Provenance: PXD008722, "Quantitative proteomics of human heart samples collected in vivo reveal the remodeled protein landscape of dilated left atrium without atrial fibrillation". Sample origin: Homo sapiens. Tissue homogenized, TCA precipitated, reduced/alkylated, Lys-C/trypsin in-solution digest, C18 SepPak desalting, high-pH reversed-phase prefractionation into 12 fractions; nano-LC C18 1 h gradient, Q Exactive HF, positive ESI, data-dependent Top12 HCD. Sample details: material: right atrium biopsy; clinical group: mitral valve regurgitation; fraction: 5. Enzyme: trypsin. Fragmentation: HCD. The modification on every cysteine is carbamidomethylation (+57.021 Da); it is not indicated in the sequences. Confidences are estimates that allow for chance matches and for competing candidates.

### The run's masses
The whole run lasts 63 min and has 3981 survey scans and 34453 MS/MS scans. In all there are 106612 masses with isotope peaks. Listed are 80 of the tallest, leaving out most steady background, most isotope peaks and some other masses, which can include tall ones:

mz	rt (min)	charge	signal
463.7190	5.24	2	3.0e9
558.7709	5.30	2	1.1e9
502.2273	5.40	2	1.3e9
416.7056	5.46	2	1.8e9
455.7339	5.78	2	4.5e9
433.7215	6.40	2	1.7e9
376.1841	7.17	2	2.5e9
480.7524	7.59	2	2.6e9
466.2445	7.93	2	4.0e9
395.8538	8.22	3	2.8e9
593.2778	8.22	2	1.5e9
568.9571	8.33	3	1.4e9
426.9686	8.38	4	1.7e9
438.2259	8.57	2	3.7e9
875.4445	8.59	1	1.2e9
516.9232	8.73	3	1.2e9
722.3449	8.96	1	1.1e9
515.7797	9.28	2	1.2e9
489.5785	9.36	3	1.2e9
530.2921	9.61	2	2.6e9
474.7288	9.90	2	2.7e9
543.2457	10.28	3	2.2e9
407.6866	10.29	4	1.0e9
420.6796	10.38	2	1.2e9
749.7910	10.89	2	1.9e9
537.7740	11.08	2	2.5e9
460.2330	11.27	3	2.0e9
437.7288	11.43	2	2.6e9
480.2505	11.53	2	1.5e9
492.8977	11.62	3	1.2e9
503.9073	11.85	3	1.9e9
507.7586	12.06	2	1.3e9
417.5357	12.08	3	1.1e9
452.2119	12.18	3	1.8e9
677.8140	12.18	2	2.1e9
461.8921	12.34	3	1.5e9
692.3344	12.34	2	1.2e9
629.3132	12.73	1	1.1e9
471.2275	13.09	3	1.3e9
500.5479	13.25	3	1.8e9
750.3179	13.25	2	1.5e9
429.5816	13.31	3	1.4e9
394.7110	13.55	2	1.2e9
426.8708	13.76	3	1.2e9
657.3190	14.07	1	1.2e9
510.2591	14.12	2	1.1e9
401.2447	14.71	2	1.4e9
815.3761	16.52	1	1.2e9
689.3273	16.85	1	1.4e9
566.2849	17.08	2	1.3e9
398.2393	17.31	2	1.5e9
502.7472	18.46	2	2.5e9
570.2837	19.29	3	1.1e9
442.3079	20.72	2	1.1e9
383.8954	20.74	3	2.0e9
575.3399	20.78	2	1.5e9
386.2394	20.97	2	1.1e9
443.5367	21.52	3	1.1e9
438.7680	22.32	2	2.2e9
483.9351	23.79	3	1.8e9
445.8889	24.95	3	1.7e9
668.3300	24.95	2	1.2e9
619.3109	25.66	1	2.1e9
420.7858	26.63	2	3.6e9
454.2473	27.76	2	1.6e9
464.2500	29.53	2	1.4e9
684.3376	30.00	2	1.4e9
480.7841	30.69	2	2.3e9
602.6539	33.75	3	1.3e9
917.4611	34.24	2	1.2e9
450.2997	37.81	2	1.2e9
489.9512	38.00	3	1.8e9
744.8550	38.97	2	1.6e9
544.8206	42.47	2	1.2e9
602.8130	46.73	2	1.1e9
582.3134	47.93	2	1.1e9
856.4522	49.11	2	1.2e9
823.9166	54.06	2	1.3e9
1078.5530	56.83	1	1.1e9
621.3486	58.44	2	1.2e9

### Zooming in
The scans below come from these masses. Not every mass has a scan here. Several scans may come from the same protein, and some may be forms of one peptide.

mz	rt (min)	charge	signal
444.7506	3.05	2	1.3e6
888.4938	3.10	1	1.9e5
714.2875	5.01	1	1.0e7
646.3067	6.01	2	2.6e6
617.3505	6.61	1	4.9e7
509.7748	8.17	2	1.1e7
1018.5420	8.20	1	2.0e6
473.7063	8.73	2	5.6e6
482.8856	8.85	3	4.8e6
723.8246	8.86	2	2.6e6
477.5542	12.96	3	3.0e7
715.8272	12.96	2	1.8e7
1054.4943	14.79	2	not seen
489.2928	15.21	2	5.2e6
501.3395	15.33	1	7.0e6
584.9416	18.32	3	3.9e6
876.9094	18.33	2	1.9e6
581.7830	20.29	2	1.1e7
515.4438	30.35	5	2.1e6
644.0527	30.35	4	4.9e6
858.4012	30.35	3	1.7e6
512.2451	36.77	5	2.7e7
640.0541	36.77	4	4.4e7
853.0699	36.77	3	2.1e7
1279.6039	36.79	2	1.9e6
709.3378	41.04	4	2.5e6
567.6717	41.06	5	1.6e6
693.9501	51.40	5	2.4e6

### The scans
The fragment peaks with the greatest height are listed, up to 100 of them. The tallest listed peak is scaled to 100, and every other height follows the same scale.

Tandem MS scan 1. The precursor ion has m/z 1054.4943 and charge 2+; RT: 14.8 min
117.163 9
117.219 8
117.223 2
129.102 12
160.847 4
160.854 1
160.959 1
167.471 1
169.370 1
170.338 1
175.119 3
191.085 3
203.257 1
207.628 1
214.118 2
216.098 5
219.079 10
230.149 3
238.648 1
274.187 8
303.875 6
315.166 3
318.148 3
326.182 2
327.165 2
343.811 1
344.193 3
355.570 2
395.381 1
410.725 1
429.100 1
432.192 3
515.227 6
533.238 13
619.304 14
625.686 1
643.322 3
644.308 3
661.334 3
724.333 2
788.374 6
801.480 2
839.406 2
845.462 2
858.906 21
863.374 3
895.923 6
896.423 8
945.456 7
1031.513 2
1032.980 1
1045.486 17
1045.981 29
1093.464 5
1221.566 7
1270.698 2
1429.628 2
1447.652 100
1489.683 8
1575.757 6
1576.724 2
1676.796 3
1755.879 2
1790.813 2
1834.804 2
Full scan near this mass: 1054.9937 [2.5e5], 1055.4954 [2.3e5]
Ions assigned: 175.119 -> y(1), 191.085 -> a(2), 214.118 -> internal-VN, 216.098 -> internal-NT, 219.079 -> b(2), 230.149 -> internal-TK, 274.187 -> y(2), 315.166 -> internal-VNT, 318.148 -> b(3), 326.182 -> internal-NTK-H2O, 344.193 -> internal-NTK, 432.192 -> b(4), 515.227 -> b(5)-H2O, 533.238 -> b(5), 619.304 -> y(5), 643.322 -> b(6)-H2O, 644.308 -> b(6)-NH3, 661.334 -> b(6), 724.333 -> y(12)++, 788.374 -> y(13)++, 863.374 -> y(7), 895.923 -> y(15)++, 896.423 -> y(15)++ 13C, 945.456 -> y(16)++, 1045.486 -> parent-H2O++, 1045.981 -> parent-NH3++, 1093.464 -> y(9), 1221.566 -> y(10), 1447.652 -> y(12), 1489.683 -> b(13), 1575.757 -> y(13), 1576.724 -> b(14), 1676.796 -> y(14), 1834.804 -> b(16)
Candidate: SMVNTKPEKTEEDSEEVR (prob. 99%)

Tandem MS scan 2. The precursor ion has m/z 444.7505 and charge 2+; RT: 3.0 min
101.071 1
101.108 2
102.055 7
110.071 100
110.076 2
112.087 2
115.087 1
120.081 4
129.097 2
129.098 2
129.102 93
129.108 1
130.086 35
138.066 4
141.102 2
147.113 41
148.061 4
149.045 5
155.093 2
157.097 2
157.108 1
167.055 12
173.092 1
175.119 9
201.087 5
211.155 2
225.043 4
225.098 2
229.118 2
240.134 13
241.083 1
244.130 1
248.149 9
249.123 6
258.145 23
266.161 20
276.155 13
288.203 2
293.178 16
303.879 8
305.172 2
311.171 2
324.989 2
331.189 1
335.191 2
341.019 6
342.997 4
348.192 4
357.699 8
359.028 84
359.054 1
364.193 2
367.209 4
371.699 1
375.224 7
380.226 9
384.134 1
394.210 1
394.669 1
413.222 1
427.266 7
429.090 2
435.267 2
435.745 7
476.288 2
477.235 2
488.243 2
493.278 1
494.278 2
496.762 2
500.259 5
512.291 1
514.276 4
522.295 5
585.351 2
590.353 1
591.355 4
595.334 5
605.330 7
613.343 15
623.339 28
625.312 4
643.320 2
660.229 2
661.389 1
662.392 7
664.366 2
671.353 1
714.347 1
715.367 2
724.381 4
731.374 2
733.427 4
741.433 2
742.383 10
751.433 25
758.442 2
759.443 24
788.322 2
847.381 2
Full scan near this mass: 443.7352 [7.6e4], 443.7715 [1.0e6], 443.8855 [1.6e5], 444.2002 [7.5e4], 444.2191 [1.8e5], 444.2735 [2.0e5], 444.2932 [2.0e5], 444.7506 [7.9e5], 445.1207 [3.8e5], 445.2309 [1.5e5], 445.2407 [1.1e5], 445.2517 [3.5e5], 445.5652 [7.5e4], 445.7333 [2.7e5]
Ions assigned: 101.108 -> immonium K, 102.055 -> immonium E, 110.071 -> immonium H, 120.081 -> immonium F, 129.102 -> y(1)-H2O, 130.086 -> y(1)-NH3, 147.113 -> y(1), 229.118 -> internal-VE, 248.149 -> b(2)-H2O, 249.123 -> internal-TF, 258.145 -> y(2)-H2O, 266.161 -> b(2), 276.155 -> y(2), 348.192 -> internal-TFV, 367.209 -> b(3), 371.699 -> b(6)++, 375.224 -> y(3), 435.745 -> parent-H2O++, 476.288 -> internal-KTFV, 477.235 -> internal-TFVE, 514.276 -> b(4), 522.295 -> y(4), 585.351 -> a(5), 595.334 -> b(5)-H2O, 605.330 -> y(5)-H2O, 613.343 -> b(5), 623.339 -> y(5), 724.381 -> b(6)-H2O, 733.427 -> y(6)-H2O, 742.383 -> b(6), 751.433 -> y(6)
Candidate: HKTFVEK (prob. 99%)

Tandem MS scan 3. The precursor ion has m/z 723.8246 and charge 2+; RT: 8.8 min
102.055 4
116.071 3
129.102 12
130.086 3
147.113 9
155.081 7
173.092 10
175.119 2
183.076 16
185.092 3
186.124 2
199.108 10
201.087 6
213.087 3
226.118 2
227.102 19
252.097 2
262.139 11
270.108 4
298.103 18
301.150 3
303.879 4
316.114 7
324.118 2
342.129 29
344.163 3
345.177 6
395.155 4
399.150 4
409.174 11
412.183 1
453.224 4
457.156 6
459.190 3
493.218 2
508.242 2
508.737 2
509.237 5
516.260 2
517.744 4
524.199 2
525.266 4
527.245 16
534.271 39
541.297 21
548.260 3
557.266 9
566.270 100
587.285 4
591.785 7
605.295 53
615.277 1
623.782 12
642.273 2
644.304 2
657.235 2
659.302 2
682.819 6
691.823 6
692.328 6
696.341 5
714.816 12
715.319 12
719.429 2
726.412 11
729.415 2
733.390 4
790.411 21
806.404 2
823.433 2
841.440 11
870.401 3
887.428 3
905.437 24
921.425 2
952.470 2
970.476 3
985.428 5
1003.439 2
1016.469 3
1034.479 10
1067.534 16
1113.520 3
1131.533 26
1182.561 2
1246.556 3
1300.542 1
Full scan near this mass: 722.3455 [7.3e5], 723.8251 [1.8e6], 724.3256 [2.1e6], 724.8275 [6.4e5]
Ions assigned: 102.055 -> a(1), 129.102 -> y(1)-H2O, 130.086 -> y(1)-NH3, 147.113 -> y(1), 173.092 -> a(2), 183.076 -> b(2)-H2O, 185.092 -> internal-DP-CO, 186.124 -> internal-GK, 199.108 -> internal-PE-CO, 201.087 -> b(2), 213.087 -> internal-DP, 227.102 -> internal-PE, 262.139 -> y(2), 298.103 -> b(3)-H2O, 301.150 -> internal-DGK, 316.114 -> b(3), 324.118 -> internal-DPE-H2O, 342.129 -> internal-DPE, 344.163 -> internal-PVM(ox), 345.177 -> y(3)-CH4SO, 395.155 -> b(4)-H2O, 399.150 -> internal-PEDG, 409.174 -> y(3), 453.224 -> y(8)++, 457.156 -> internal-DPED, 459.190 -> internal-PVM(ox)D, 508.242 -> y(4), 508.737 -> y(9)-H2O++, 517.744 -> y(9)++, 524.199 -> b(5)-H2O, 527.245 -> internal-PEDGK, 534.271 -> y(10)-CH4SO++, 541.297 -> y(5)-CH4SO, 557.266 -> y(10)-H2O++, 566.270 -> y(10)++, 587.285 -> y(5)-H2O, 591.785 -> y(11)-CH4SO++, 605.295 -> y(5), 623.782 -> y(11)++, 657.235 -> b(6), 659.302 -> y(12)++, 691.823 -> parent-CH4SO++, 692.328 -> parent-CH4SO++ 13C, 714.816 -> parent-H2O++, 715.319 -> parent-H2O++ 13C, 726.412 -> y(7)-CH4SO, 733.390 -> y(6), 790.411 -> y(7), 841.440 -> y(8)-CH4SO, 887.428 -> y(8)-H2O, 905.437 -> y(8), 970.476 -> y(9)-CH4SO, 1016.469 -> y(9)-H2O, 1034.479 -> y(9), 1067.534 -> y(10)-CH4SO, 1113.520 -> y(10)-H2O, 1131.533 -> y(10), 1182.561 -> y(11)-CH4SO, 1246.556 -> y(11), 1300.542 -> b(12)
Candidate: EADPEDGKPVM(ox)DK (prob. 99%)

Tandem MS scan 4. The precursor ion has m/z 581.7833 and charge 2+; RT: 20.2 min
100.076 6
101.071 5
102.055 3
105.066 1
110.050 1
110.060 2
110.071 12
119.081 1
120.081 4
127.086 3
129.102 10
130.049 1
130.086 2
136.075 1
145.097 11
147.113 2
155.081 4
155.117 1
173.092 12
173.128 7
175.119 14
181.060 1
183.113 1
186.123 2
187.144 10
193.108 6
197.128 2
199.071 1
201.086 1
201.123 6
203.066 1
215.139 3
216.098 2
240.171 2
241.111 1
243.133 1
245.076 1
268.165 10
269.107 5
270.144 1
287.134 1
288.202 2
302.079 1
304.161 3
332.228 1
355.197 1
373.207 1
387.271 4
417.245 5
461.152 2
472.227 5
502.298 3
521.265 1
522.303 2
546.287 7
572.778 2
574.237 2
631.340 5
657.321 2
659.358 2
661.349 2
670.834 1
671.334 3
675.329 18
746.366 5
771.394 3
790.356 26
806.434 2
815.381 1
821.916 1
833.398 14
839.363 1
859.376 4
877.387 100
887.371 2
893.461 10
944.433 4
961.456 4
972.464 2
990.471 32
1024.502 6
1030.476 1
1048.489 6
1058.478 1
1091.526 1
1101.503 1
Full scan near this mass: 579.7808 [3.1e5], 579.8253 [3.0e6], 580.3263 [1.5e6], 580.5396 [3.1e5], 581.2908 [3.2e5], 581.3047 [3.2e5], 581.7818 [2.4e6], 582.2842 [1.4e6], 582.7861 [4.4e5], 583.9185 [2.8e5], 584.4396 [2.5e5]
Ions assigned: 102.055 -> immonium E, 145.097 -> a(2), 155.081 -> b(2)-H2O, 173.092 -> b(2), 173.128 -> internal-IS-CO, 175.119 -> y(1), 183.113 -> internal-IS-H2O, 187.144 -> internal-TI-CO, 197.128 -> internal-TI-H2O, 201.123 -> internal-IS, 203.066 -> internal-SD, 215.139 -> internal-TI, 243.133 -> internal-EI, 245.076 -> internal-DE, 268.165 -> b(3)-H2O, 287.134 -> y(2)-NH3, 304.161 -> y(2), 355.197 -> b(4)-H2O, 373.207 -> b(4), 417.245 -> y(3), 461.152 -> internal-SDEE, 546.287 -> y(4), 572.778 -> parent-H2O++, 657.321 -> y(5)-H2O, 675.329 -> y(5), 790.356 -> y(6), 859.376 -> y(7)-H2O, 877.387 -> y(7), 972.464 -> y(8)-H2O, 990.471 -> y(8), 1091.526 -> y(9)
Candidate: ATISDEEIER (prob. 99%)

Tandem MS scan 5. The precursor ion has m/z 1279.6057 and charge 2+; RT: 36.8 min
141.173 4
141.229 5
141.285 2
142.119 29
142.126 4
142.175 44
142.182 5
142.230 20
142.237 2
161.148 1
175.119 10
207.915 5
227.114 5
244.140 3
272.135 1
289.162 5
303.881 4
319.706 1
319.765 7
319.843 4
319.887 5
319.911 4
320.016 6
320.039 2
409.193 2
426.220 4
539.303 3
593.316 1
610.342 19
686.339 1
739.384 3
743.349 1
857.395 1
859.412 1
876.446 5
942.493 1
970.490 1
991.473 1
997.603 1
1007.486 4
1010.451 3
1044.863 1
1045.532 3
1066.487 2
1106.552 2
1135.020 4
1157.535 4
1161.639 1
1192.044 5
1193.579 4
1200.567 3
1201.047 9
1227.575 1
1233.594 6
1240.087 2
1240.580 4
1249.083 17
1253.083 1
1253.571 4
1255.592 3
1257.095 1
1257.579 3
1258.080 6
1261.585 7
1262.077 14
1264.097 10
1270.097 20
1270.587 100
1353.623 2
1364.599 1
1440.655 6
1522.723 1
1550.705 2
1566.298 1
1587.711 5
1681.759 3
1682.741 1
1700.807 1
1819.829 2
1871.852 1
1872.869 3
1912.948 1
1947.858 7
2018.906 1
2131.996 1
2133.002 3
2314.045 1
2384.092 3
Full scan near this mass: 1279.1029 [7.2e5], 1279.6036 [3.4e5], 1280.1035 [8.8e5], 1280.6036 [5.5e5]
Ions assigned: 175.119 -> y(1), 227.114 -> b(2)-NH3, 244.140 -> b(2), 272.135 -> y(2)-NH3, 289.162 -> y(2), 409.193 -> y(3)-NH3, 426.220 -> y(3), 539.303 -> y(4), 593.316 -> y(5)-NH3, 610.342 -> y(5), 686.339 -> b(5), 739.384 -> y(6), 743.349 -> b(6), 857.395 -> b(7), 859.412 -> y(7)-NH3, 876.446 -> y(7), 942.493 -> a(8), 970.490 -> b(8), 991.473 -> y(17)-H2O++, 1007.486 -> y(8), 1066.487 -> b(18)++, 1106.552 -> y(9), 1135.020 -> b(19)++, 1157.535 -> y(19)++, 1192.044 -> b(20)++, 1193.579 -> y(10), 1270.097 -> parent-H2O++, 1270.587 -> parent-NH3++, 1353.623 -> y(11), 1364.599 -> b(11), 1440.655 -> y(12), 1522.723 -> a(13), 1550.705 -> b(13), 1587.711 -> y(13), 1681.759 -> b(14), 1700.807 -> y(14), 1871.852 -> y(16), 1872.869 -> y(16) 13C, 1947.858 -> b(16), 2018.906 -> b(17), 2131.996 -> b(18), 2133.002 -> b(18) 13C, 2314.045 -> y(19)
Candidate: SRWQQGNIFSCSVMHEALHNR at M+1 (prob. 99%)

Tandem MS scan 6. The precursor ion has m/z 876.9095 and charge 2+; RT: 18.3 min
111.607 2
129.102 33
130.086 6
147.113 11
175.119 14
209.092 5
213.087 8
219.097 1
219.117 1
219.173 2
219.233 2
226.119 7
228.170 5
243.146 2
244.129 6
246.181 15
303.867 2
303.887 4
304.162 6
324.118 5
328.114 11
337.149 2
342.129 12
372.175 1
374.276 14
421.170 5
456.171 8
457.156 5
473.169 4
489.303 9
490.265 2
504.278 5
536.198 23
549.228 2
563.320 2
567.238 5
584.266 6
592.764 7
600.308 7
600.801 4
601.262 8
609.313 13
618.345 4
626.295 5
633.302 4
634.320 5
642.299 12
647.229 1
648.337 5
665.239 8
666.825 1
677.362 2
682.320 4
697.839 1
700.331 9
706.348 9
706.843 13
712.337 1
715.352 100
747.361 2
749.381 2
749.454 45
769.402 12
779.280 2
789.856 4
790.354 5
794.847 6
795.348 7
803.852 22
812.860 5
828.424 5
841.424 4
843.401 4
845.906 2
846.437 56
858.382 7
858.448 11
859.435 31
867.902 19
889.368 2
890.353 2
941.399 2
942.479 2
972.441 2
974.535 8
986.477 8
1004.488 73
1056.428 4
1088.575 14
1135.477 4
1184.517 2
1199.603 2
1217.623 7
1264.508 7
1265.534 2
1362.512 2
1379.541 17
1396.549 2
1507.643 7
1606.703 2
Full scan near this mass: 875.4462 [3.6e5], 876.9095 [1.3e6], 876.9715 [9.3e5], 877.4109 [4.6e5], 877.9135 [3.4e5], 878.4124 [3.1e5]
Ions assigned: 129.102 -> y(1)-H2O, 130.086 -> y(1)-NH3, 147.113 -> y(1), 209.092 -> b(2), 213.087 -> internal-PD, 228.170 -> y(2)-H2O, 243.146 -> internal-NK, 244.129 -> internal-DK, 246.181 -> y(2), 324.118 -> b(3), 328.114 -> internal-DPD, 342.129 -> internal-PDE, 374.276 -> y(3), 421.170 -> b(4), 456.171 -> internal-PDEN, 457.156 -> internal-DPDE, 473.169 -> internal-PMED, 489.303 -> y(4), 536.198 -> b(5), 584.266 -> internal-PDENK, 600.308 -> y(10)-H2O++, 600.801 -> y(10)-NH3++, 601.262 -> internal-PMEDK, 609.313 -> y(10)++, 618.345 -> y(5), 647.229 -> b(6)-H2O, 665.239 -> b(6), 666.825 -> y(11)++, 700.331 -> internal-PMEDKV, 706.348 -> y(12)-H2O++, 706.843 -> y(12)-NH3++, 715.352 -> y(12)++, 749.381 -> y(6), 779.280 -> b(7), 794.847 -> b(14)-H2O++, 795.348 -> b(14)-NH3++, 803.852 -> b(14)++, 828.424 -> y(7)-H2O, 846.437 -> y(7), 867.902 -> parent-H2O++, 889.368 -> b(8)-H2O, 890.353 -> b(8)-NH3, 974.535 -> y(8), 1088.575 -> y(9), 1135.477 -> b(10), 1199.603 -> y(10)-H2O, 1217.623 -> y(10), 1264.508 -> b(11), 1362.512 -> b(12)-NH3, 1379.541 -> b(12), 1507.643 -> b(13), 1606.703 -> b(14)
Candidate: (pyro)-QPDPDENKPMEDKVK (prob. 99%)

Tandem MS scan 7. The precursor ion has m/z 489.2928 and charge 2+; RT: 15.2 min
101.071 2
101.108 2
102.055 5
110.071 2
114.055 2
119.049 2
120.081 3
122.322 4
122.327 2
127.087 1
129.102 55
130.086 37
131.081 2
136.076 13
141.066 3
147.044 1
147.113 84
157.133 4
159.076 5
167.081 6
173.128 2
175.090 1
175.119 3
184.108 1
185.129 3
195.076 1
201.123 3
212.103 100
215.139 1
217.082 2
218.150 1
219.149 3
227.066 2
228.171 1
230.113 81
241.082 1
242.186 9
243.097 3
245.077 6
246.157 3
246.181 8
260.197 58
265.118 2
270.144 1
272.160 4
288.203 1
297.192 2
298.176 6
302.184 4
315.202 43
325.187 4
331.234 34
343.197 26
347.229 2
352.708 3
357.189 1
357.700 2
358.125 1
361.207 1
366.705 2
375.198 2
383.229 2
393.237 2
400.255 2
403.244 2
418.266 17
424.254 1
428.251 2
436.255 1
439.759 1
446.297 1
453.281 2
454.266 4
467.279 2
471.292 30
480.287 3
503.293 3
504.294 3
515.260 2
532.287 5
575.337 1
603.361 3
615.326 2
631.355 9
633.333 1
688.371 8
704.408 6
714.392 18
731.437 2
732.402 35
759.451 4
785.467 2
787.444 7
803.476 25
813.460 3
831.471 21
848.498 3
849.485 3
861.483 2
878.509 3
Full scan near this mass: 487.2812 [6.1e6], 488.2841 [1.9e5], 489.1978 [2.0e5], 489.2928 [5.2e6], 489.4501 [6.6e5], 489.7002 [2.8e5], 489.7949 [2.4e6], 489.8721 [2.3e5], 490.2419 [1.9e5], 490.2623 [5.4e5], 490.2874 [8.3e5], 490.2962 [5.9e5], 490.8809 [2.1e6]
Ions assigned: 101.108 -> immonium K, 102.055 -> immonium E, 120.081 -> immonium F, 129.102 -> y(1)-H2O, 130.086 -> y(1)-NH3, 147.113 -> y(1), 215.139 -> y(4)-NH3++, 219.149 -> a(2), 228.171 -> y(2)-H2O, 246.181 -> y(2), 347.229 -> y(3), 357.700 -> b(6)-H2O++, 366.705 -> b(6)++, 403.244 -> b(3), 439.759 -> y(7)++, 446.297 -> y(4), 480.287 -> parent-H2O++, 504.294 -> a(4), 515.260 -> b(4)-NH3, 532.287 -> b(4), 575.337 -> y(5), 603.361 -> a(5), 631.355 -> b(5), 704.408 -> a(6), 714.392 -> b(6)-H2O, 731.437 -> y(6), 732.402 -> b(6), 803.476 -> a(7), 813.460 -> b(7)-H2O, 831.471 -> b(7), 861.483 -> y(7)-NH3, 878.509 -> y(7)
Candidate: VFREVTVK (prob. 99%)

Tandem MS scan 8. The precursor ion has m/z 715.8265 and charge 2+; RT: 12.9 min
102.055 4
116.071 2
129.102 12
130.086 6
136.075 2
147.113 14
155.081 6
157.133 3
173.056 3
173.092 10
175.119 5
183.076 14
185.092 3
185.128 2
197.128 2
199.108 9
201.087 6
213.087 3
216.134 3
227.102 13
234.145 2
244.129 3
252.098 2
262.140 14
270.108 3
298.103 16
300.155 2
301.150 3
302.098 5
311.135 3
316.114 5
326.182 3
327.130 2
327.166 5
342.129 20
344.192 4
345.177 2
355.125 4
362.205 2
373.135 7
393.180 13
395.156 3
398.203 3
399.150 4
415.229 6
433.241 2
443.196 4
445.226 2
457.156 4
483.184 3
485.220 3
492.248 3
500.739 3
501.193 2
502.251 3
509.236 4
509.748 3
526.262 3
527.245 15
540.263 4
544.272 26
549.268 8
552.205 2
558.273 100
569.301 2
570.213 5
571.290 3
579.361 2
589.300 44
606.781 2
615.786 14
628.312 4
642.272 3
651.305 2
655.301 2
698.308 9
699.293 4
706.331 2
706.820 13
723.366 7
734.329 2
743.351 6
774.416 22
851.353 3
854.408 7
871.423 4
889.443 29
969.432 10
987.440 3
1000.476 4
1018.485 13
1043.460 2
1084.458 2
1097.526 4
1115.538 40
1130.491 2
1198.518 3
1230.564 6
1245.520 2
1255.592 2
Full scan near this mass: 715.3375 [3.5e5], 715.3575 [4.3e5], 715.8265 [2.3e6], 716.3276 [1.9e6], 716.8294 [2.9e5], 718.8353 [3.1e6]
Against scan 3, the neutral mass is about 16.00 Da lighter. The peaks in common include that scan's b(2), b(3), y(1) and y(2). Shifted by that mass: scan 3's y(3) to 393.180, y(4) to 492.248, y(5) to 589.300, y(7) to 774.416, y(8) to 889.443.
Ions assigned: 102.055 -> a(1), 129.102 -> y(1)-H2O, 130.086 -> y(1)-NH3, 147.113 -> y(1), 173.056 -> internal-DG, 173.092 -> a(2), 183.076 -> b(2)-H2O, 185.092 -> internal-DP-CO, 197.128 -> internal-PV, 199.108 -> internal-PE-CO, 201.087 -> b(2), 213.087 -> internal-DP, 227.102 -> internal-PE, 244.129 -> y(2)-H2O, 262.140 -> y(2), 298.103 -> b(3)-H2O, 301.150 -> internal-DGK, 302.098 -> internal-EDG, 316.114 -> b(3), 342.129 -> internal-DPE, 393.180 -> y(3), 395.156 -> b(4)-H2O, 398.203 -> internal-DGKP, 399.150 -> internal-PEDG, 443.196 -> internal-PVMD, 445.226 -> y(8)++, 457.156 -> internal-DPED, 492.248 -> y(4), 500.739 -> y(9)-H2O++, 509.748 -> y(9)++, 527.245 -> internal-PEDGK, 549.268 -> y(10)-H2O++, 558.273 -> y(10)++, 571.290 -> y(5)-H2O, 589.300 -> y(5), 606.781 -> y(11)-H2O++, 615.786 -> y(11)++, 651.305 -> y(12)++, 706.820 -> parent-H2O++, 774.416 -> y(7), 889.443 -> y(8), 1000.476 -> y(9)-H2O, 1018.485 -> y(9), 1097.526 -> y(10)-H2O, 1115.538 -> y(10), 1230.564 -> y(11)
Candidate: EADPEDGKPVMDK (prob. 99%)

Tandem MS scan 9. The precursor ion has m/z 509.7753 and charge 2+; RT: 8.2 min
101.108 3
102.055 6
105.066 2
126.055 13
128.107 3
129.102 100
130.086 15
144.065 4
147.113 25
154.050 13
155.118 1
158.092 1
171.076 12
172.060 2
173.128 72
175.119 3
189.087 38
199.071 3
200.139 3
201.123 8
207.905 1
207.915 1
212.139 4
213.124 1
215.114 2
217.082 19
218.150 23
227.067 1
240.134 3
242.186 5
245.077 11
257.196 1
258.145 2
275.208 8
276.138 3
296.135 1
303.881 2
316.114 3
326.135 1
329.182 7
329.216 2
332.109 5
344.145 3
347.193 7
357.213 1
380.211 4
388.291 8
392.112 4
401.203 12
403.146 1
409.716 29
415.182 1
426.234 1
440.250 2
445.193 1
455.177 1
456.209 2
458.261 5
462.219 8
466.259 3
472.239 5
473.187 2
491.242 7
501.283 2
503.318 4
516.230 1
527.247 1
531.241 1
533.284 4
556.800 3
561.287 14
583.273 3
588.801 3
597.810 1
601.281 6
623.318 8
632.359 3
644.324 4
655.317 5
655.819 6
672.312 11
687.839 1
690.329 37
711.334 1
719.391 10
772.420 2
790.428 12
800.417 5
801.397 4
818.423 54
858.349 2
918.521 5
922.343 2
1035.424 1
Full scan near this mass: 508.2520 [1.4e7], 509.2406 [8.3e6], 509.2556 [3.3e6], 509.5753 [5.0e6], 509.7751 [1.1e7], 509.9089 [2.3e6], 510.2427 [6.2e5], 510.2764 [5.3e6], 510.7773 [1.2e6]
Ions assigned: 101.108 -> immonium K, 102.055 -> immonium E, 129.102 -> y(1)-H2O, 130.086 -> y(1)-NH3, 147.113 -> y(1), 173.128 -> a(2), 200.139 -> y(2)-H2O, 201.123 -> b(2), 217.082 -> internal-DE-CO, 218.150 -> y(2), 227.067 -> internal-DE-H2O, 240.134 -> internal-KE-H2O, 242.186 -> internal-IK, 245.077 -> internal-DE, 258.145 -> internal-KE, 316.114 -> internal-DEA, 326.135 -> internal-EVD-H2O, 329.182 -> y(3)-H2O, 329.216 -> b(3), 344.145 -> internal-EVD, 347.193 -> y(3), 357.213 -> internal-KEV, 401.203 -> b(7)++, 409.716 -> y(7)++, 415.182 -> internal-VDEA, 440.250 -> b(4)-H2O, 445.193 -> y(4)-NH3, 458.261 -> b(4), 462.219 -> y(4), 466.259 -> y(8)++, 472.239 -> internal-KEVD, 473.187 -> internal-EVDE, 561.287 -> y(5), 690.329 -> y(6), 800.417 -> y(7)-H2O, 801.397 -> b(7), 818.423 -> y(7)
Candidate: SIKEVDEAK (prob. 99%)

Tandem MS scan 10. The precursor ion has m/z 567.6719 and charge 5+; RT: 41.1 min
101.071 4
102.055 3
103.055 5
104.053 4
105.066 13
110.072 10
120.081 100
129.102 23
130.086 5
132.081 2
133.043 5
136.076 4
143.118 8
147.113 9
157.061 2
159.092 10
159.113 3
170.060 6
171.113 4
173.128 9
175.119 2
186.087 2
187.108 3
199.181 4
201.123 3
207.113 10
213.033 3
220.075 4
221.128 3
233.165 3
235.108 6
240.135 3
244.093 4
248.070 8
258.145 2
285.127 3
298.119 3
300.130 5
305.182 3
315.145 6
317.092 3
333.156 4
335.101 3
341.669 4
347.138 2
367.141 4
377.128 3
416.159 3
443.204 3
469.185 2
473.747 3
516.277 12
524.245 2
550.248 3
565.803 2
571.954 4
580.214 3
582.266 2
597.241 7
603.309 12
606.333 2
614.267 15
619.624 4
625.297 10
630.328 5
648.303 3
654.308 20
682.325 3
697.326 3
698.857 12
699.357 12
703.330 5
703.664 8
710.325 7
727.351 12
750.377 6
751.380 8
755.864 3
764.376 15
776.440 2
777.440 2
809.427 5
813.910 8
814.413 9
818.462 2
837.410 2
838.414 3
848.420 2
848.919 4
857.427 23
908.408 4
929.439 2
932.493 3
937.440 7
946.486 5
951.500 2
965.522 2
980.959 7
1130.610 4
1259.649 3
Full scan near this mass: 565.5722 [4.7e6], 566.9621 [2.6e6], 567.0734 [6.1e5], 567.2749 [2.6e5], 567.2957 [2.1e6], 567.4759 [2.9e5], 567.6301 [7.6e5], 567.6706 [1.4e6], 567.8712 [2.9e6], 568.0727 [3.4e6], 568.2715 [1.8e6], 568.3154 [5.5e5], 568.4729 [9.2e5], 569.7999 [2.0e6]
Ions assigned: 101.071 -> immonium Q, 102.055 -> immonium E, 104.053 -> immonium M, 110.072 -> immonium H, 120.081 -> immonium F, 129.102 -> y(1)-H2O, 130.086 -> y(1)-NH3, 133.043 -> immonium C(cam), 147.113 -> y(1), 159.092 -> immonium W, 159.113 -> internal-SV-CO, 186.087 -> internal-QG, 187.108 -> internal-SV, 207.113 -> internal-FS-CO, 220.075 -> internal-SC-CO, 235.108 -> internal-FS, 248.070 -> internal-SC, 258.145 -> y(2)-NH3, 298.119 -> b(2)-NH3, 300.130 -> internal-QGN, 315.145 -> b(2), 317.092 -> internal-SCS-H2O, 335.101 -> internal-SCS, 347.138 -> internal-CSV, 443.204 -> b(3), 469.185 -> internal-MHEA, 473.747 -> y(7)++, 565.803 -> y(9)++, 571.954 -> y(14)+++, 597.241 -> b(5)-NH3, 614.267 -> b(5), 625.297 -> y(15)+++, 630.328 -> y(10)++, 654.308 -> y(16)+++, 698.857 -> y(11)++, 699.357 -> a(6), 703.330 -> y(17)+++, 703.664 -> y(17)+++ 13C, 710.325 -> b(6)-NH3, 727.351 -> b(6), 755.864 -> y(12)-NH3++, 764.376 -> y(12)++, 813.910 -> y(13)++, 814.413 -> y(13)++ 13C, 848.420 -> y(14)-H2O++, 848.919 -> y(14)-NH3++, 857.427 -> y(14)++, 937.440 -> y(15)++, 946.486 -> y(7), 980.959 -> y(16)++, 1130.610 -> y(9), 1259.649 -> y(10)
Candidate: WQQGNIFSCSVMHEALH(ox)NRFTQK (prob. 99%)
Apparently also in the isolation window: GLKLTFDSSFSPNTGK, 3+, precursor 566.96. Ions: 171.113 -> b(2), 305.182 -> y(3), 516.277 -> y(5), 603.309 -> y(6), 750.377 -> y(7), 837.410 -> y(8)

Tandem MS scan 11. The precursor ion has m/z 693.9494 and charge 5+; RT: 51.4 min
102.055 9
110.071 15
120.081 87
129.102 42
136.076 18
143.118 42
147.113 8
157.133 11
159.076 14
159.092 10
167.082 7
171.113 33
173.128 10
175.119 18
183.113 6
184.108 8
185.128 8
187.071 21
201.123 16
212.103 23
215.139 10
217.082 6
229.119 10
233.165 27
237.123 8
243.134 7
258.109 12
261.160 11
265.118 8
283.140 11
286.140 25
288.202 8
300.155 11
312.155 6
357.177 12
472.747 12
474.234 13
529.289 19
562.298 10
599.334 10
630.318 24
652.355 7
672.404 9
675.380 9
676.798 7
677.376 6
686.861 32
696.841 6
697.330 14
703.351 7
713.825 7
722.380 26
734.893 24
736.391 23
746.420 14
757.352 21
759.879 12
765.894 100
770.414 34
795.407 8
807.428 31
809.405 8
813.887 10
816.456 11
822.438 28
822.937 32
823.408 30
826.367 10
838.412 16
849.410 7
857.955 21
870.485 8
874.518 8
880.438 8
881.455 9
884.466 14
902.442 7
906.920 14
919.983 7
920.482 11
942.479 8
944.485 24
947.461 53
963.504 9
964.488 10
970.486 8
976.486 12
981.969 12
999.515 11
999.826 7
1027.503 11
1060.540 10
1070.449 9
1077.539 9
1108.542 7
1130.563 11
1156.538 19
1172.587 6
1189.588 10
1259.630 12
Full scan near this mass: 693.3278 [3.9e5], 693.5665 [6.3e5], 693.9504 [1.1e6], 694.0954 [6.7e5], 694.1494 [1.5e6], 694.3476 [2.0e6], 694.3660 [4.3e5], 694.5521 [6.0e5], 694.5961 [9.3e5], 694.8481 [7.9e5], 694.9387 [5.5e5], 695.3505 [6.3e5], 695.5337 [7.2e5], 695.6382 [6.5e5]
Ions assigned: 102.055 -> immonium E, 120.081 -> immonium F, 129.102 -> y(1)-H2O, 136.076 -> immonium Y, 147.113 -> y(1), 286.140 -> internal-SPT, 300.155 -> internal-DAI, 357.177 -> internal-SPTA, 562.298 -> b(4), 672.404 -> y(7), 675.380 -> b(5), 677.376 -> b(12)++, 713.825 -> y(14)++, 734.893 -> b(13)++, 746.420 -> b(6), 757.352 -> y(15)++, 770.414 -> b(14)++, 813.887 -> y(16)++, 816.456 -> y(9), 849.410 -> y(17)++, 874.518 -> b(7), 884.466 -> b(16)++, 906.920 -> y(18)++, 919.983 -> b(17)++, 920.482 -> b(17)++ 13C, 976.486 -> y(10), 1077.539 -> y(11)
Candidate: YRELLAKPIGPDDAIDALSSDFTCGSPTAAGKK at M+1 (prob. 90%)

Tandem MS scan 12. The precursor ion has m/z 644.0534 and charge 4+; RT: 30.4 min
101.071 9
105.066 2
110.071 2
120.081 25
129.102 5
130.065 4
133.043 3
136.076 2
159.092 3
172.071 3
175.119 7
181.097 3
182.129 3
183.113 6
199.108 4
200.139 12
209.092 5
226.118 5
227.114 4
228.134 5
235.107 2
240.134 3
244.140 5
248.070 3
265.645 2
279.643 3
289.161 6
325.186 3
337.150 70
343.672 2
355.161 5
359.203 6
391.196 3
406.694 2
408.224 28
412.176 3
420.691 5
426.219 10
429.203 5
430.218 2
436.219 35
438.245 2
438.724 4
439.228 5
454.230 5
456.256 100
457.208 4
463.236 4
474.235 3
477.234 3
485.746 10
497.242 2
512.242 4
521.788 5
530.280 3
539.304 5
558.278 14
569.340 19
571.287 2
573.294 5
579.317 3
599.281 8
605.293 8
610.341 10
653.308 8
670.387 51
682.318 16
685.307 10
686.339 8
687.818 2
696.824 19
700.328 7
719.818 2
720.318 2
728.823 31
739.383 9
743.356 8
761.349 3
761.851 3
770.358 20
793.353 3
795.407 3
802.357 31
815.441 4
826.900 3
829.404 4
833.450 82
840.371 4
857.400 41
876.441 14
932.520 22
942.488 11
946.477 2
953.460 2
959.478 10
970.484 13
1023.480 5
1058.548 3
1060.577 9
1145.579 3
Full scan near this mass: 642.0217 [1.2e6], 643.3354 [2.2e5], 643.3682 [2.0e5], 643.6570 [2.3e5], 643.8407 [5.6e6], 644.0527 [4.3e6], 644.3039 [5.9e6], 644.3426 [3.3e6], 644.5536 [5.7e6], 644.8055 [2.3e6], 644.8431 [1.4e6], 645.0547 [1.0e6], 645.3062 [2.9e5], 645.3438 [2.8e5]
Ions assigned: 101.071 -> immonium Q, 110.071 -> immonium H, 120.081 -> immonium F, 133.043 -> immonium C(cam), 159.092 -> immonium W, 175.119 -> y(1), 227.114 -> b(2)-NH3, 244.140 -> b(2), 279.643 -> b(4)++, 289.161 -> y(2), 343.672 -> b(5)++, 420.691 -> b(7)-NH3++, 426.219 -> y(3), 429.203 -> b(7)++, 430.218 -> b(3), 438.724 -> y(7)++, 457.208 -> y(11)+++, 477.234 -> b(8)-NH3++, 485.746 -> b(8)++, 512.242 -> y(8)++, 530.280 -> a(4), 539.304 -> y(4), 558.278 -> b(4), 573.294 -> y(10)-CH4SO++, 605.293 -> y(10)++, 610.341 -> y(5), 653.308 -> y(11)-CH4SO++, 685.307 -> y(11)++, 686.339 -> b(5), 696.824 -> y(12)-CH4SO++, 719.818 -> y(12)-H2O++, 720.318 -> y(12)-H2O++ 13C, 728.823 -> y(12)++, 739.383 -> y(6), 743.356 -> b(6), 770.358 -> y(13)-CH4SO++, 793.353 -> y(13)-H2O++, 802.357 -> y(13)++, 829.404 -> a(7), 840.371 -> b(7)-NH3, 857.400 -> b(7), 876.441 -> y(7), 942.488 -> a(8), 953.460 -> b(8)-NH3, 959.478 -> y(8)-CH4SO, 970.484 -> b(8), 1023.480 -> y(8), 1058.548 -> y(9)-CH4SO, 1145.579 -> y(10)-CH4SO
Candidate: SRWQQGNIFSCSVM(ox)HEALHNR (prob. 99%)
Apparently also in the isolation window: EPQVYTLPPSR, 2+, precursor 643.84. Ions: 355.161 -> b(3), 359.203 -> y(3), 454.230 -> b(4), 456.256 -> y(4), 569.340 -> y(5), 670.387 -> y(6), 833.450 -> y(7), 932.520 -> y(8), 1060.577 -> y(9)

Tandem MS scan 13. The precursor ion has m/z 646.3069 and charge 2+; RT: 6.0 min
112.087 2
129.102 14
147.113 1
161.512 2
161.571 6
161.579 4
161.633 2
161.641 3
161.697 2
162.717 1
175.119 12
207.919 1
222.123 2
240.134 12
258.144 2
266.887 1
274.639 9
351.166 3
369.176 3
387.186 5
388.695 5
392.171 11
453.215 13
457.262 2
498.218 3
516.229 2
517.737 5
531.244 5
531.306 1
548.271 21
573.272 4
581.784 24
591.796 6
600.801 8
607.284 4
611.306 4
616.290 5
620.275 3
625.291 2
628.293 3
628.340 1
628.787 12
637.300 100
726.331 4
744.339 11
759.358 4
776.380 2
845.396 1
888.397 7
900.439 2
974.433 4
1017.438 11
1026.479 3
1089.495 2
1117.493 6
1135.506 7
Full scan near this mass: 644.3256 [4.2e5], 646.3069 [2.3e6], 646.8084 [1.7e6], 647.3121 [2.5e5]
Ions assigned: 112.087 -> immonium R-NH3, 175.119 -> y(1), 240.134 -> b(2)-H2O, 258.144 -> b(2), 369.176 -> b(3)-H2O, 387.186 -> b(3), 388.695 -> y(6)++, 392.171 -> y(3), 453.215 -> y(7)++, 498.218 -> b(4)-H2O, 516.229 -> b(4), 517.737 -> y(8)++, 531.244 -> y(4)-NH3, 548.271 -> y(4), 573.272 -> y(9)-NH3++, 581.784 -> y(9)++, 611.306 -> b(5)-H2O, 637.300 -> parent-H2O++, 726.331 -> b(6)-H2O, 744.339 -> b(6), 759.358 -> y(6)-NH3, 776.380 -> y(6), 888.397 -> y(7)-NH3, 900.439 -> b(7), 1017.438 -> y(8)-NH3, 1089.495 -> a(9), 1117.493 -> b(9)
Candidate: EKEELDRGCR (prob. 99%)

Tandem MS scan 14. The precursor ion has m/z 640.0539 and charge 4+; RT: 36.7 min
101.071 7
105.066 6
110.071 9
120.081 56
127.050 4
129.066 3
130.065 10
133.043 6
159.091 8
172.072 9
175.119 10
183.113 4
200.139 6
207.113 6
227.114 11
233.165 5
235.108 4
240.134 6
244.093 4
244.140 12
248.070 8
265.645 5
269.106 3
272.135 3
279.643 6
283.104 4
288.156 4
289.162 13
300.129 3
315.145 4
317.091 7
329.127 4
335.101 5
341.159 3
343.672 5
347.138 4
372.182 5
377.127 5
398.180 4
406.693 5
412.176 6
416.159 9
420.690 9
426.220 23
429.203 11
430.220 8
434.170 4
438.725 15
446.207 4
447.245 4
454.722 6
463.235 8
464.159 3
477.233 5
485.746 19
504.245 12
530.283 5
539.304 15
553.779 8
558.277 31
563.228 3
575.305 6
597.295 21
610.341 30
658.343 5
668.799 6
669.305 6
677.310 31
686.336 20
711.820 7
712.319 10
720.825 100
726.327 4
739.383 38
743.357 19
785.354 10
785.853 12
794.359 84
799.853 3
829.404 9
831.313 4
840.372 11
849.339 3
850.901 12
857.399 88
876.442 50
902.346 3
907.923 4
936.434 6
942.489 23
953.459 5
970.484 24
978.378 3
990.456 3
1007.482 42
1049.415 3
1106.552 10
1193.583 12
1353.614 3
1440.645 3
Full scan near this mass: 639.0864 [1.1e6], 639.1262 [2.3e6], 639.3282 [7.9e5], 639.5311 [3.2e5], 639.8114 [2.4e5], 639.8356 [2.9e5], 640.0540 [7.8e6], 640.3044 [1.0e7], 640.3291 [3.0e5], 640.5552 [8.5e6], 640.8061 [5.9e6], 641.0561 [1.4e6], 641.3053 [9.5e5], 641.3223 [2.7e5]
Against scan 12, the neutral mass is about 16.00 Da lighter. The peaks in common include that scan's y(1), y(2), y(3), y(4), y(5), y(6), y(7) and y(7)++. Moved by the same mass, divided by the ion's charge: scan 12's y(8) to 1007.482, y(8)++ to 504.245, y(10)++ to 597.295, y(11)++ to 677.310, y(12)++ to 720.825.
Ions assigned: 101.071 -> immonium Q, 110.071 -> immonium H, 120.081 -> immonium F, 133.043 -> immonium C(cam), 159.091 -> immonium W, 172.072 -> internal-GN, 175.119 -> y(1), 207.113 -> internal-FS-CO, 227.114 -> b(2)-NH3, 235.108 -> internal-FS, 244.140 -> b(2), 248.070 -> internal-SC, 269.106 -> internal-MH, 272.135 -> y(2)-NH3, 279.643 -> b(4)++, 289.162 -> y(2), 300.129 -> internal-QGN, 315.145 -> internal-WQ, 317.091 -> internal-SCS-H2O, 329.127 -> internal-CSV-H2O, 335.101 -> internal-SCS, 343.672 -> b(5)++, 347.138 -> internal-CSV, 372.182 -> b(6)++, 420.690 -> b(7)-NH3++, 426.220 -> y(3), 429.203 -> b(7)++, 430.220 -> b(3), 434.170 -> internal-SCSV, 438.725 -> y(7)++, 477.233 -> b(8)-NH3++, 485.746 -> b(8)++, 504.245 -> y(8)++, 530.283 -> a(4), 539.304 -> y(4), 553.779 -> y(9)++, 558.277 -> b(4), 597.295 -> y(10)++, 610.341 -> y(5), 658.343 -> a(5), 668.799 -> y(11)-NH3++, 669.305 -> b(5)-NH3, 677.310 -> y(11)++, 686.336 -> b(5), 711.820 -> y(12)-H2O++, 712.319 -> y(12)-NH3++, 720.825 -> y(12)++, 726.327 -> b(12)++, 739.383 -> y(6), 743.357 -> b(6), 785.354 -> y(13)-H2O++, 785.853 -> y(13)-NH3++, 794.359 -> y(13)++, 829.404 -> a(7), 840.372 -> b(7)-NH3, 850.901 -> y(14)++, 857.399 -> b(7), 876.442 -> y(7), 907.923 -> y(15)++, 936.434 -> y(16)++, 942.489 -> a(8), 953.459 -> b(8)-NH3, 970.484 -> b(8), 990.456 -> y(8)-NH3, 1007.482 -> y(8), 1106.552 -> y(9), 1193.583 -> y(10), 1353.614 -> y(11), 1440.645 -> y(12)
Candidate: SRWQQGNIFSCSVMHEALHNR (prob. 99%)

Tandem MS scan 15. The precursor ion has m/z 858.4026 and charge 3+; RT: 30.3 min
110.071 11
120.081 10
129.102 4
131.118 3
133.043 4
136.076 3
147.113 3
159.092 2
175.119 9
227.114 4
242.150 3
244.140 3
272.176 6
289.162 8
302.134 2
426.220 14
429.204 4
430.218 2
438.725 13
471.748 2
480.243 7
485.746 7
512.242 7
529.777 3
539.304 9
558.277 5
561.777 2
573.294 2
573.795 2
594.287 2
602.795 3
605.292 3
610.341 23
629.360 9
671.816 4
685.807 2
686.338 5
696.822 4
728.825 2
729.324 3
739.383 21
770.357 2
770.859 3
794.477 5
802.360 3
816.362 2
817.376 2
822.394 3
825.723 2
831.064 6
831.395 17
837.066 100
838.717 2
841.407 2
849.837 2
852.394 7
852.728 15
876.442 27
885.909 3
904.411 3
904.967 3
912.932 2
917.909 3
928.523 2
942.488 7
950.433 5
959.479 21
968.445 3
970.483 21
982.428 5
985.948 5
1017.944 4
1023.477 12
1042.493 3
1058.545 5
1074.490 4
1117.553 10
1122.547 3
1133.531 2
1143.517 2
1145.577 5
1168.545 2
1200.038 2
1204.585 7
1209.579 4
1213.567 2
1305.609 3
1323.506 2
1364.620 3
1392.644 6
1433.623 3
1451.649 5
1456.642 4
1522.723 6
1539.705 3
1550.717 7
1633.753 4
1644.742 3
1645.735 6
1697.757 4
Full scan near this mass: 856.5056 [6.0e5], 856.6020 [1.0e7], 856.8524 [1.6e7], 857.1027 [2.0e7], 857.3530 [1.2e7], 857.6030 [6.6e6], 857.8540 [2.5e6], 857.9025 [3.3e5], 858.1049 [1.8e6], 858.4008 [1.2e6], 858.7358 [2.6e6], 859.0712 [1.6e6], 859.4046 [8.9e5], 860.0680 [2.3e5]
Same neutral mass as scan 12, in a different charge state and at about the same time. The peaks in common include scan 12's y(6), y(7), y(7)++, y(8), y(8)++, y(10)++, y(12)++ and y(13)++.
Ions assigned: 110.071 -> immonium H, 120.081 -> immonium F, 133.043 -> immonium C(cam), 159.092 -> immonium W, 175.119 -> y(1), 227.114 -> b(2)-NH3, 244.140 -> b(2), 289.162 -> y(2), 426.220 -> y(3), 429.204 -> b(7)++, 430.218 -> b(3), 438.725 -> y(7)++, 480.243 -> y(8)-CH4SO++, 485.746 -> b(8)++, 512.242 -> y(8)++, 529.777 -> y(9)-CH4SO++, 539.304 -> y(4), 558.277 -> b(4), 561.777 -> y(9)++, 573.294 -> y(10)-CH4SO++, 573.795 -> y(10)-CH4SO++ 13C, 594.287 -> b(10)-NH3++, 602.795 -> b(10)++, 605.292 -> y(10)++, 610.341 -> y(5), 686.338 -> b(5), 696.822 -> y(12)-CH4SO++, 728.825 -> y(12)++, 729.324 -> y(12)++ 13C, 739.383 -> y(6), 770.357 -> y(13)-CH4SO++, 770.859 -> y(13)-CH4SO++ 13C, 802.360 -> y(13)++, 837.066 -> parent-CH4SO+++, 852.394 -> parent-H2O+++, 852.728 -> parent-NH3+++, 876.442 -> y(7), 917.909 -> b(15)++, 942.488 -> a(8), 959.479 -> y(8)-CH4SO, 970.483 -> b(8), 982.428 -> b(16)++, 1017.944 -> b(17)++, 1023.477 -> y(8), 1058.545 -> y(9)-CH4SO, 1074.490 -> b(18)++, 1117.553 -> b(9), 1122.547 -> y(9), 1145.577 -> y(10)-CH4SO, 1200.038 -> b(20)++, 1204.585 -> b(10), 1209.579 -> y(10), 1305.609 -> y(11)-CH4SO, 1364.620 -> b(11), 1392.644 -> y(12)-CH4SO, 1451.649 -> b(12), 1456.642 -> y(12), 1522.723 -> a(13), 1539.705 -> y(13)-CH4SO, 1550.717 -> b(13), 1633.753 -> b(14)-CH4SO, 1697.757 -> b(14)
Candidate: SRWQQGNIFSCSVM(ox)HEALHNR (prob. 99%)

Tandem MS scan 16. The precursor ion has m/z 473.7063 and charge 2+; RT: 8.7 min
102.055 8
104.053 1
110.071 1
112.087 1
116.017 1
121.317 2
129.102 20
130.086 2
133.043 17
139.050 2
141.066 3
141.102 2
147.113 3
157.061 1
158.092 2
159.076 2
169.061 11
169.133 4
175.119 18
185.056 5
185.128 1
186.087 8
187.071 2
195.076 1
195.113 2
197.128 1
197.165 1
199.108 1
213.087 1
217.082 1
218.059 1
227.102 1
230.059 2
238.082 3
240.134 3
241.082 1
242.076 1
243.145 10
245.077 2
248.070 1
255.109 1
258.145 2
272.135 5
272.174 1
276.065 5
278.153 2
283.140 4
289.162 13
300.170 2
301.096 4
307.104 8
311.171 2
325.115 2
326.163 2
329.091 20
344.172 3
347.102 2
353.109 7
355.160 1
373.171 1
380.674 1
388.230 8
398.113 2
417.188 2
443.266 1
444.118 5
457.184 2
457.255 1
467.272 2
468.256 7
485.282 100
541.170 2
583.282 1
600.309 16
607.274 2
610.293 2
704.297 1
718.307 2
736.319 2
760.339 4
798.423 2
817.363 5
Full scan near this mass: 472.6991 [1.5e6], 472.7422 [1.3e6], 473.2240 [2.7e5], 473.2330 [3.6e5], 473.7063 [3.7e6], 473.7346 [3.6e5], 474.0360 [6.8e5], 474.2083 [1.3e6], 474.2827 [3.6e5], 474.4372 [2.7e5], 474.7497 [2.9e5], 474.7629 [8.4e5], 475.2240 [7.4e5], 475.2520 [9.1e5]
Ions assigned: 102.055 -> a(1), 112.087 -> immonium R-NH3, 133.043 -> immonium C(cam), 158.092 -> y(1)-NH3, 159.076 -> a(2), 169.061 -> b(2)-H2O, 169.133 -> internal-PV-CO, 175.119 -> y(1), 187.071 -> b(2), 197.128 -> internal-PV, 213.087 -> internal-DP, 218.059 -> internal-GC, 243.145 -> y(4)++, 248.070 -> internal-CD-CO, 272.135 -> y(2)-NH3, 276.065 -> internal-CD, 289.162 -> y(2), 311.171 -> internal-PVN, 329.091 -> b(3)-H2O, 347.102 -> b(3), 380.674 -> y(6)++, 388.230 -> y(3), 444.118 -> b(4)-H2O, 467.272 -> y(4)-H2O, 468.256 -> y(4)-NH3, 485.282 -> y(4), 541.170 -> b(5)-H2O, 583.282 -> y(5)-NH3, 600.309 -> y(5), 760.339 -> y(6), 817.363 -> y(7)
Candidate: EGCDPVNR (prob. 99%)

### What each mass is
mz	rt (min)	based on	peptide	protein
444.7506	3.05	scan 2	HKTFVEK	CDC37
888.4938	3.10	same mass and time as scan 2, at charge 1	HKTFVEK	CDC37
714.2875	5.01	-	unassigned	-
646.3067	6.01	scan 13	EKEELDRGCR	CDC37
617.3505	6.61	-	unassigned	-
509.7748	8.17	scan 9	SIKEVDEAK	CAST
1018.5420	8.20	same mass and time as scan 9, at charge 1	SIKEVDEAK	CAST
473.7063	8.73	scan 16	EGCDPVNR	PREP
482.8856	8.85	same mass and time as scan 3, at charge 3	EADPEDGKPVM(ox)DK	CAST
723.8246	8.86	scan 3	EADPEDGKPVM(ox)DK	CAST
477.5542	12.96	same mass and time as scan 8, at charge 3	EADPEDGKPVMDK	CAST
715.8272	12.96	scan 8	EADPEDGKPVMDK	CAST
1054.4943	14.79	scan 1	SMVNTKPEKTEEDSEEVR	CDC37
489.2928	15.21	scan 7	VFREVTVK	PREP
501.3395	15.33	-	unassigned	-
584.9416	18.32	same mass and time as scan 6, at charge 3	(pyro)-QPDPDENKPMEDKVK	CAST
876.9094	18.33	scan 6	(pyro)-QPDPDENKPMEDKVK	CAST
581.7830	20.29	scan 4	ATISDEEIER	CHMP2B
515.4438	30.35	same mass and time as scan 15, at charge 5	SRWQQGNIFSCSVM(ox)HEALHNR	IGHG3
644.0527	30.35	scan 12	SRWQQGNIFSCSVM(ox)HEALHNR	IGHG3
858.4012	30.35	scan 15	SRWQQGNIFSCSVM(ox)HEALHNR	IGHG3
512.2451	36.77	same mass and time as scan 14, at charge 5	SRWQQGNIFSCSVMHEALHNR	IGHG3
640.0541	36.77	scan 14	SRWQQGNIFSCSVMHEALHNR	IGHG3
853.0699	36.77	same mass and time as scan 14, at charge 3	SRWQQGNIFSCSVMHEALHNR	IGHG3
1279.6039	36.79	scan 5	SRWQQGNIFSCSVMHEALHNR at M+1	IGHG3
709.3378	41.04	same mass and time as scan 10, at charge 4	WQQGNIFSCSVMHEALH(ox)NRFTQK	IGHG3
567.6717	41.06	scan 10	WQQGNIFSCSVMHEALH(ox)NRFTQK	IGHG3
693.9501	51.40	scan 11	YRELLAKPIGPDDAIDALSSDFTCGSPTAAGKK at M+1	a variant or close relative of CAST

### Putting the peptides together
- Scans 1, 2 and 13: 3 peptides of Hsp90 co-chaperone Cdc37 (CDC37, Q16543). These scans cover residues 46-55, 127-144 and 148-154 of its 378 residues.
- Scans 3, 6, 8, 9 and 11: 4 peptides of Calpastatin (CAST, P20810) or of its close relatives.
- Scans 5, 10, 12, 14 and 15: 2 peptides of Immunoglobulin heavy constant gamma 3 (IGHG3, P01860). These scans cover residues 345-369 of its 446 residues.
- Scans 7 and 16: 2 peptides of Prolyl endopeptidase (PREP, P48147). These scans cover residues 253-260 and 421-428 of its 710 residues.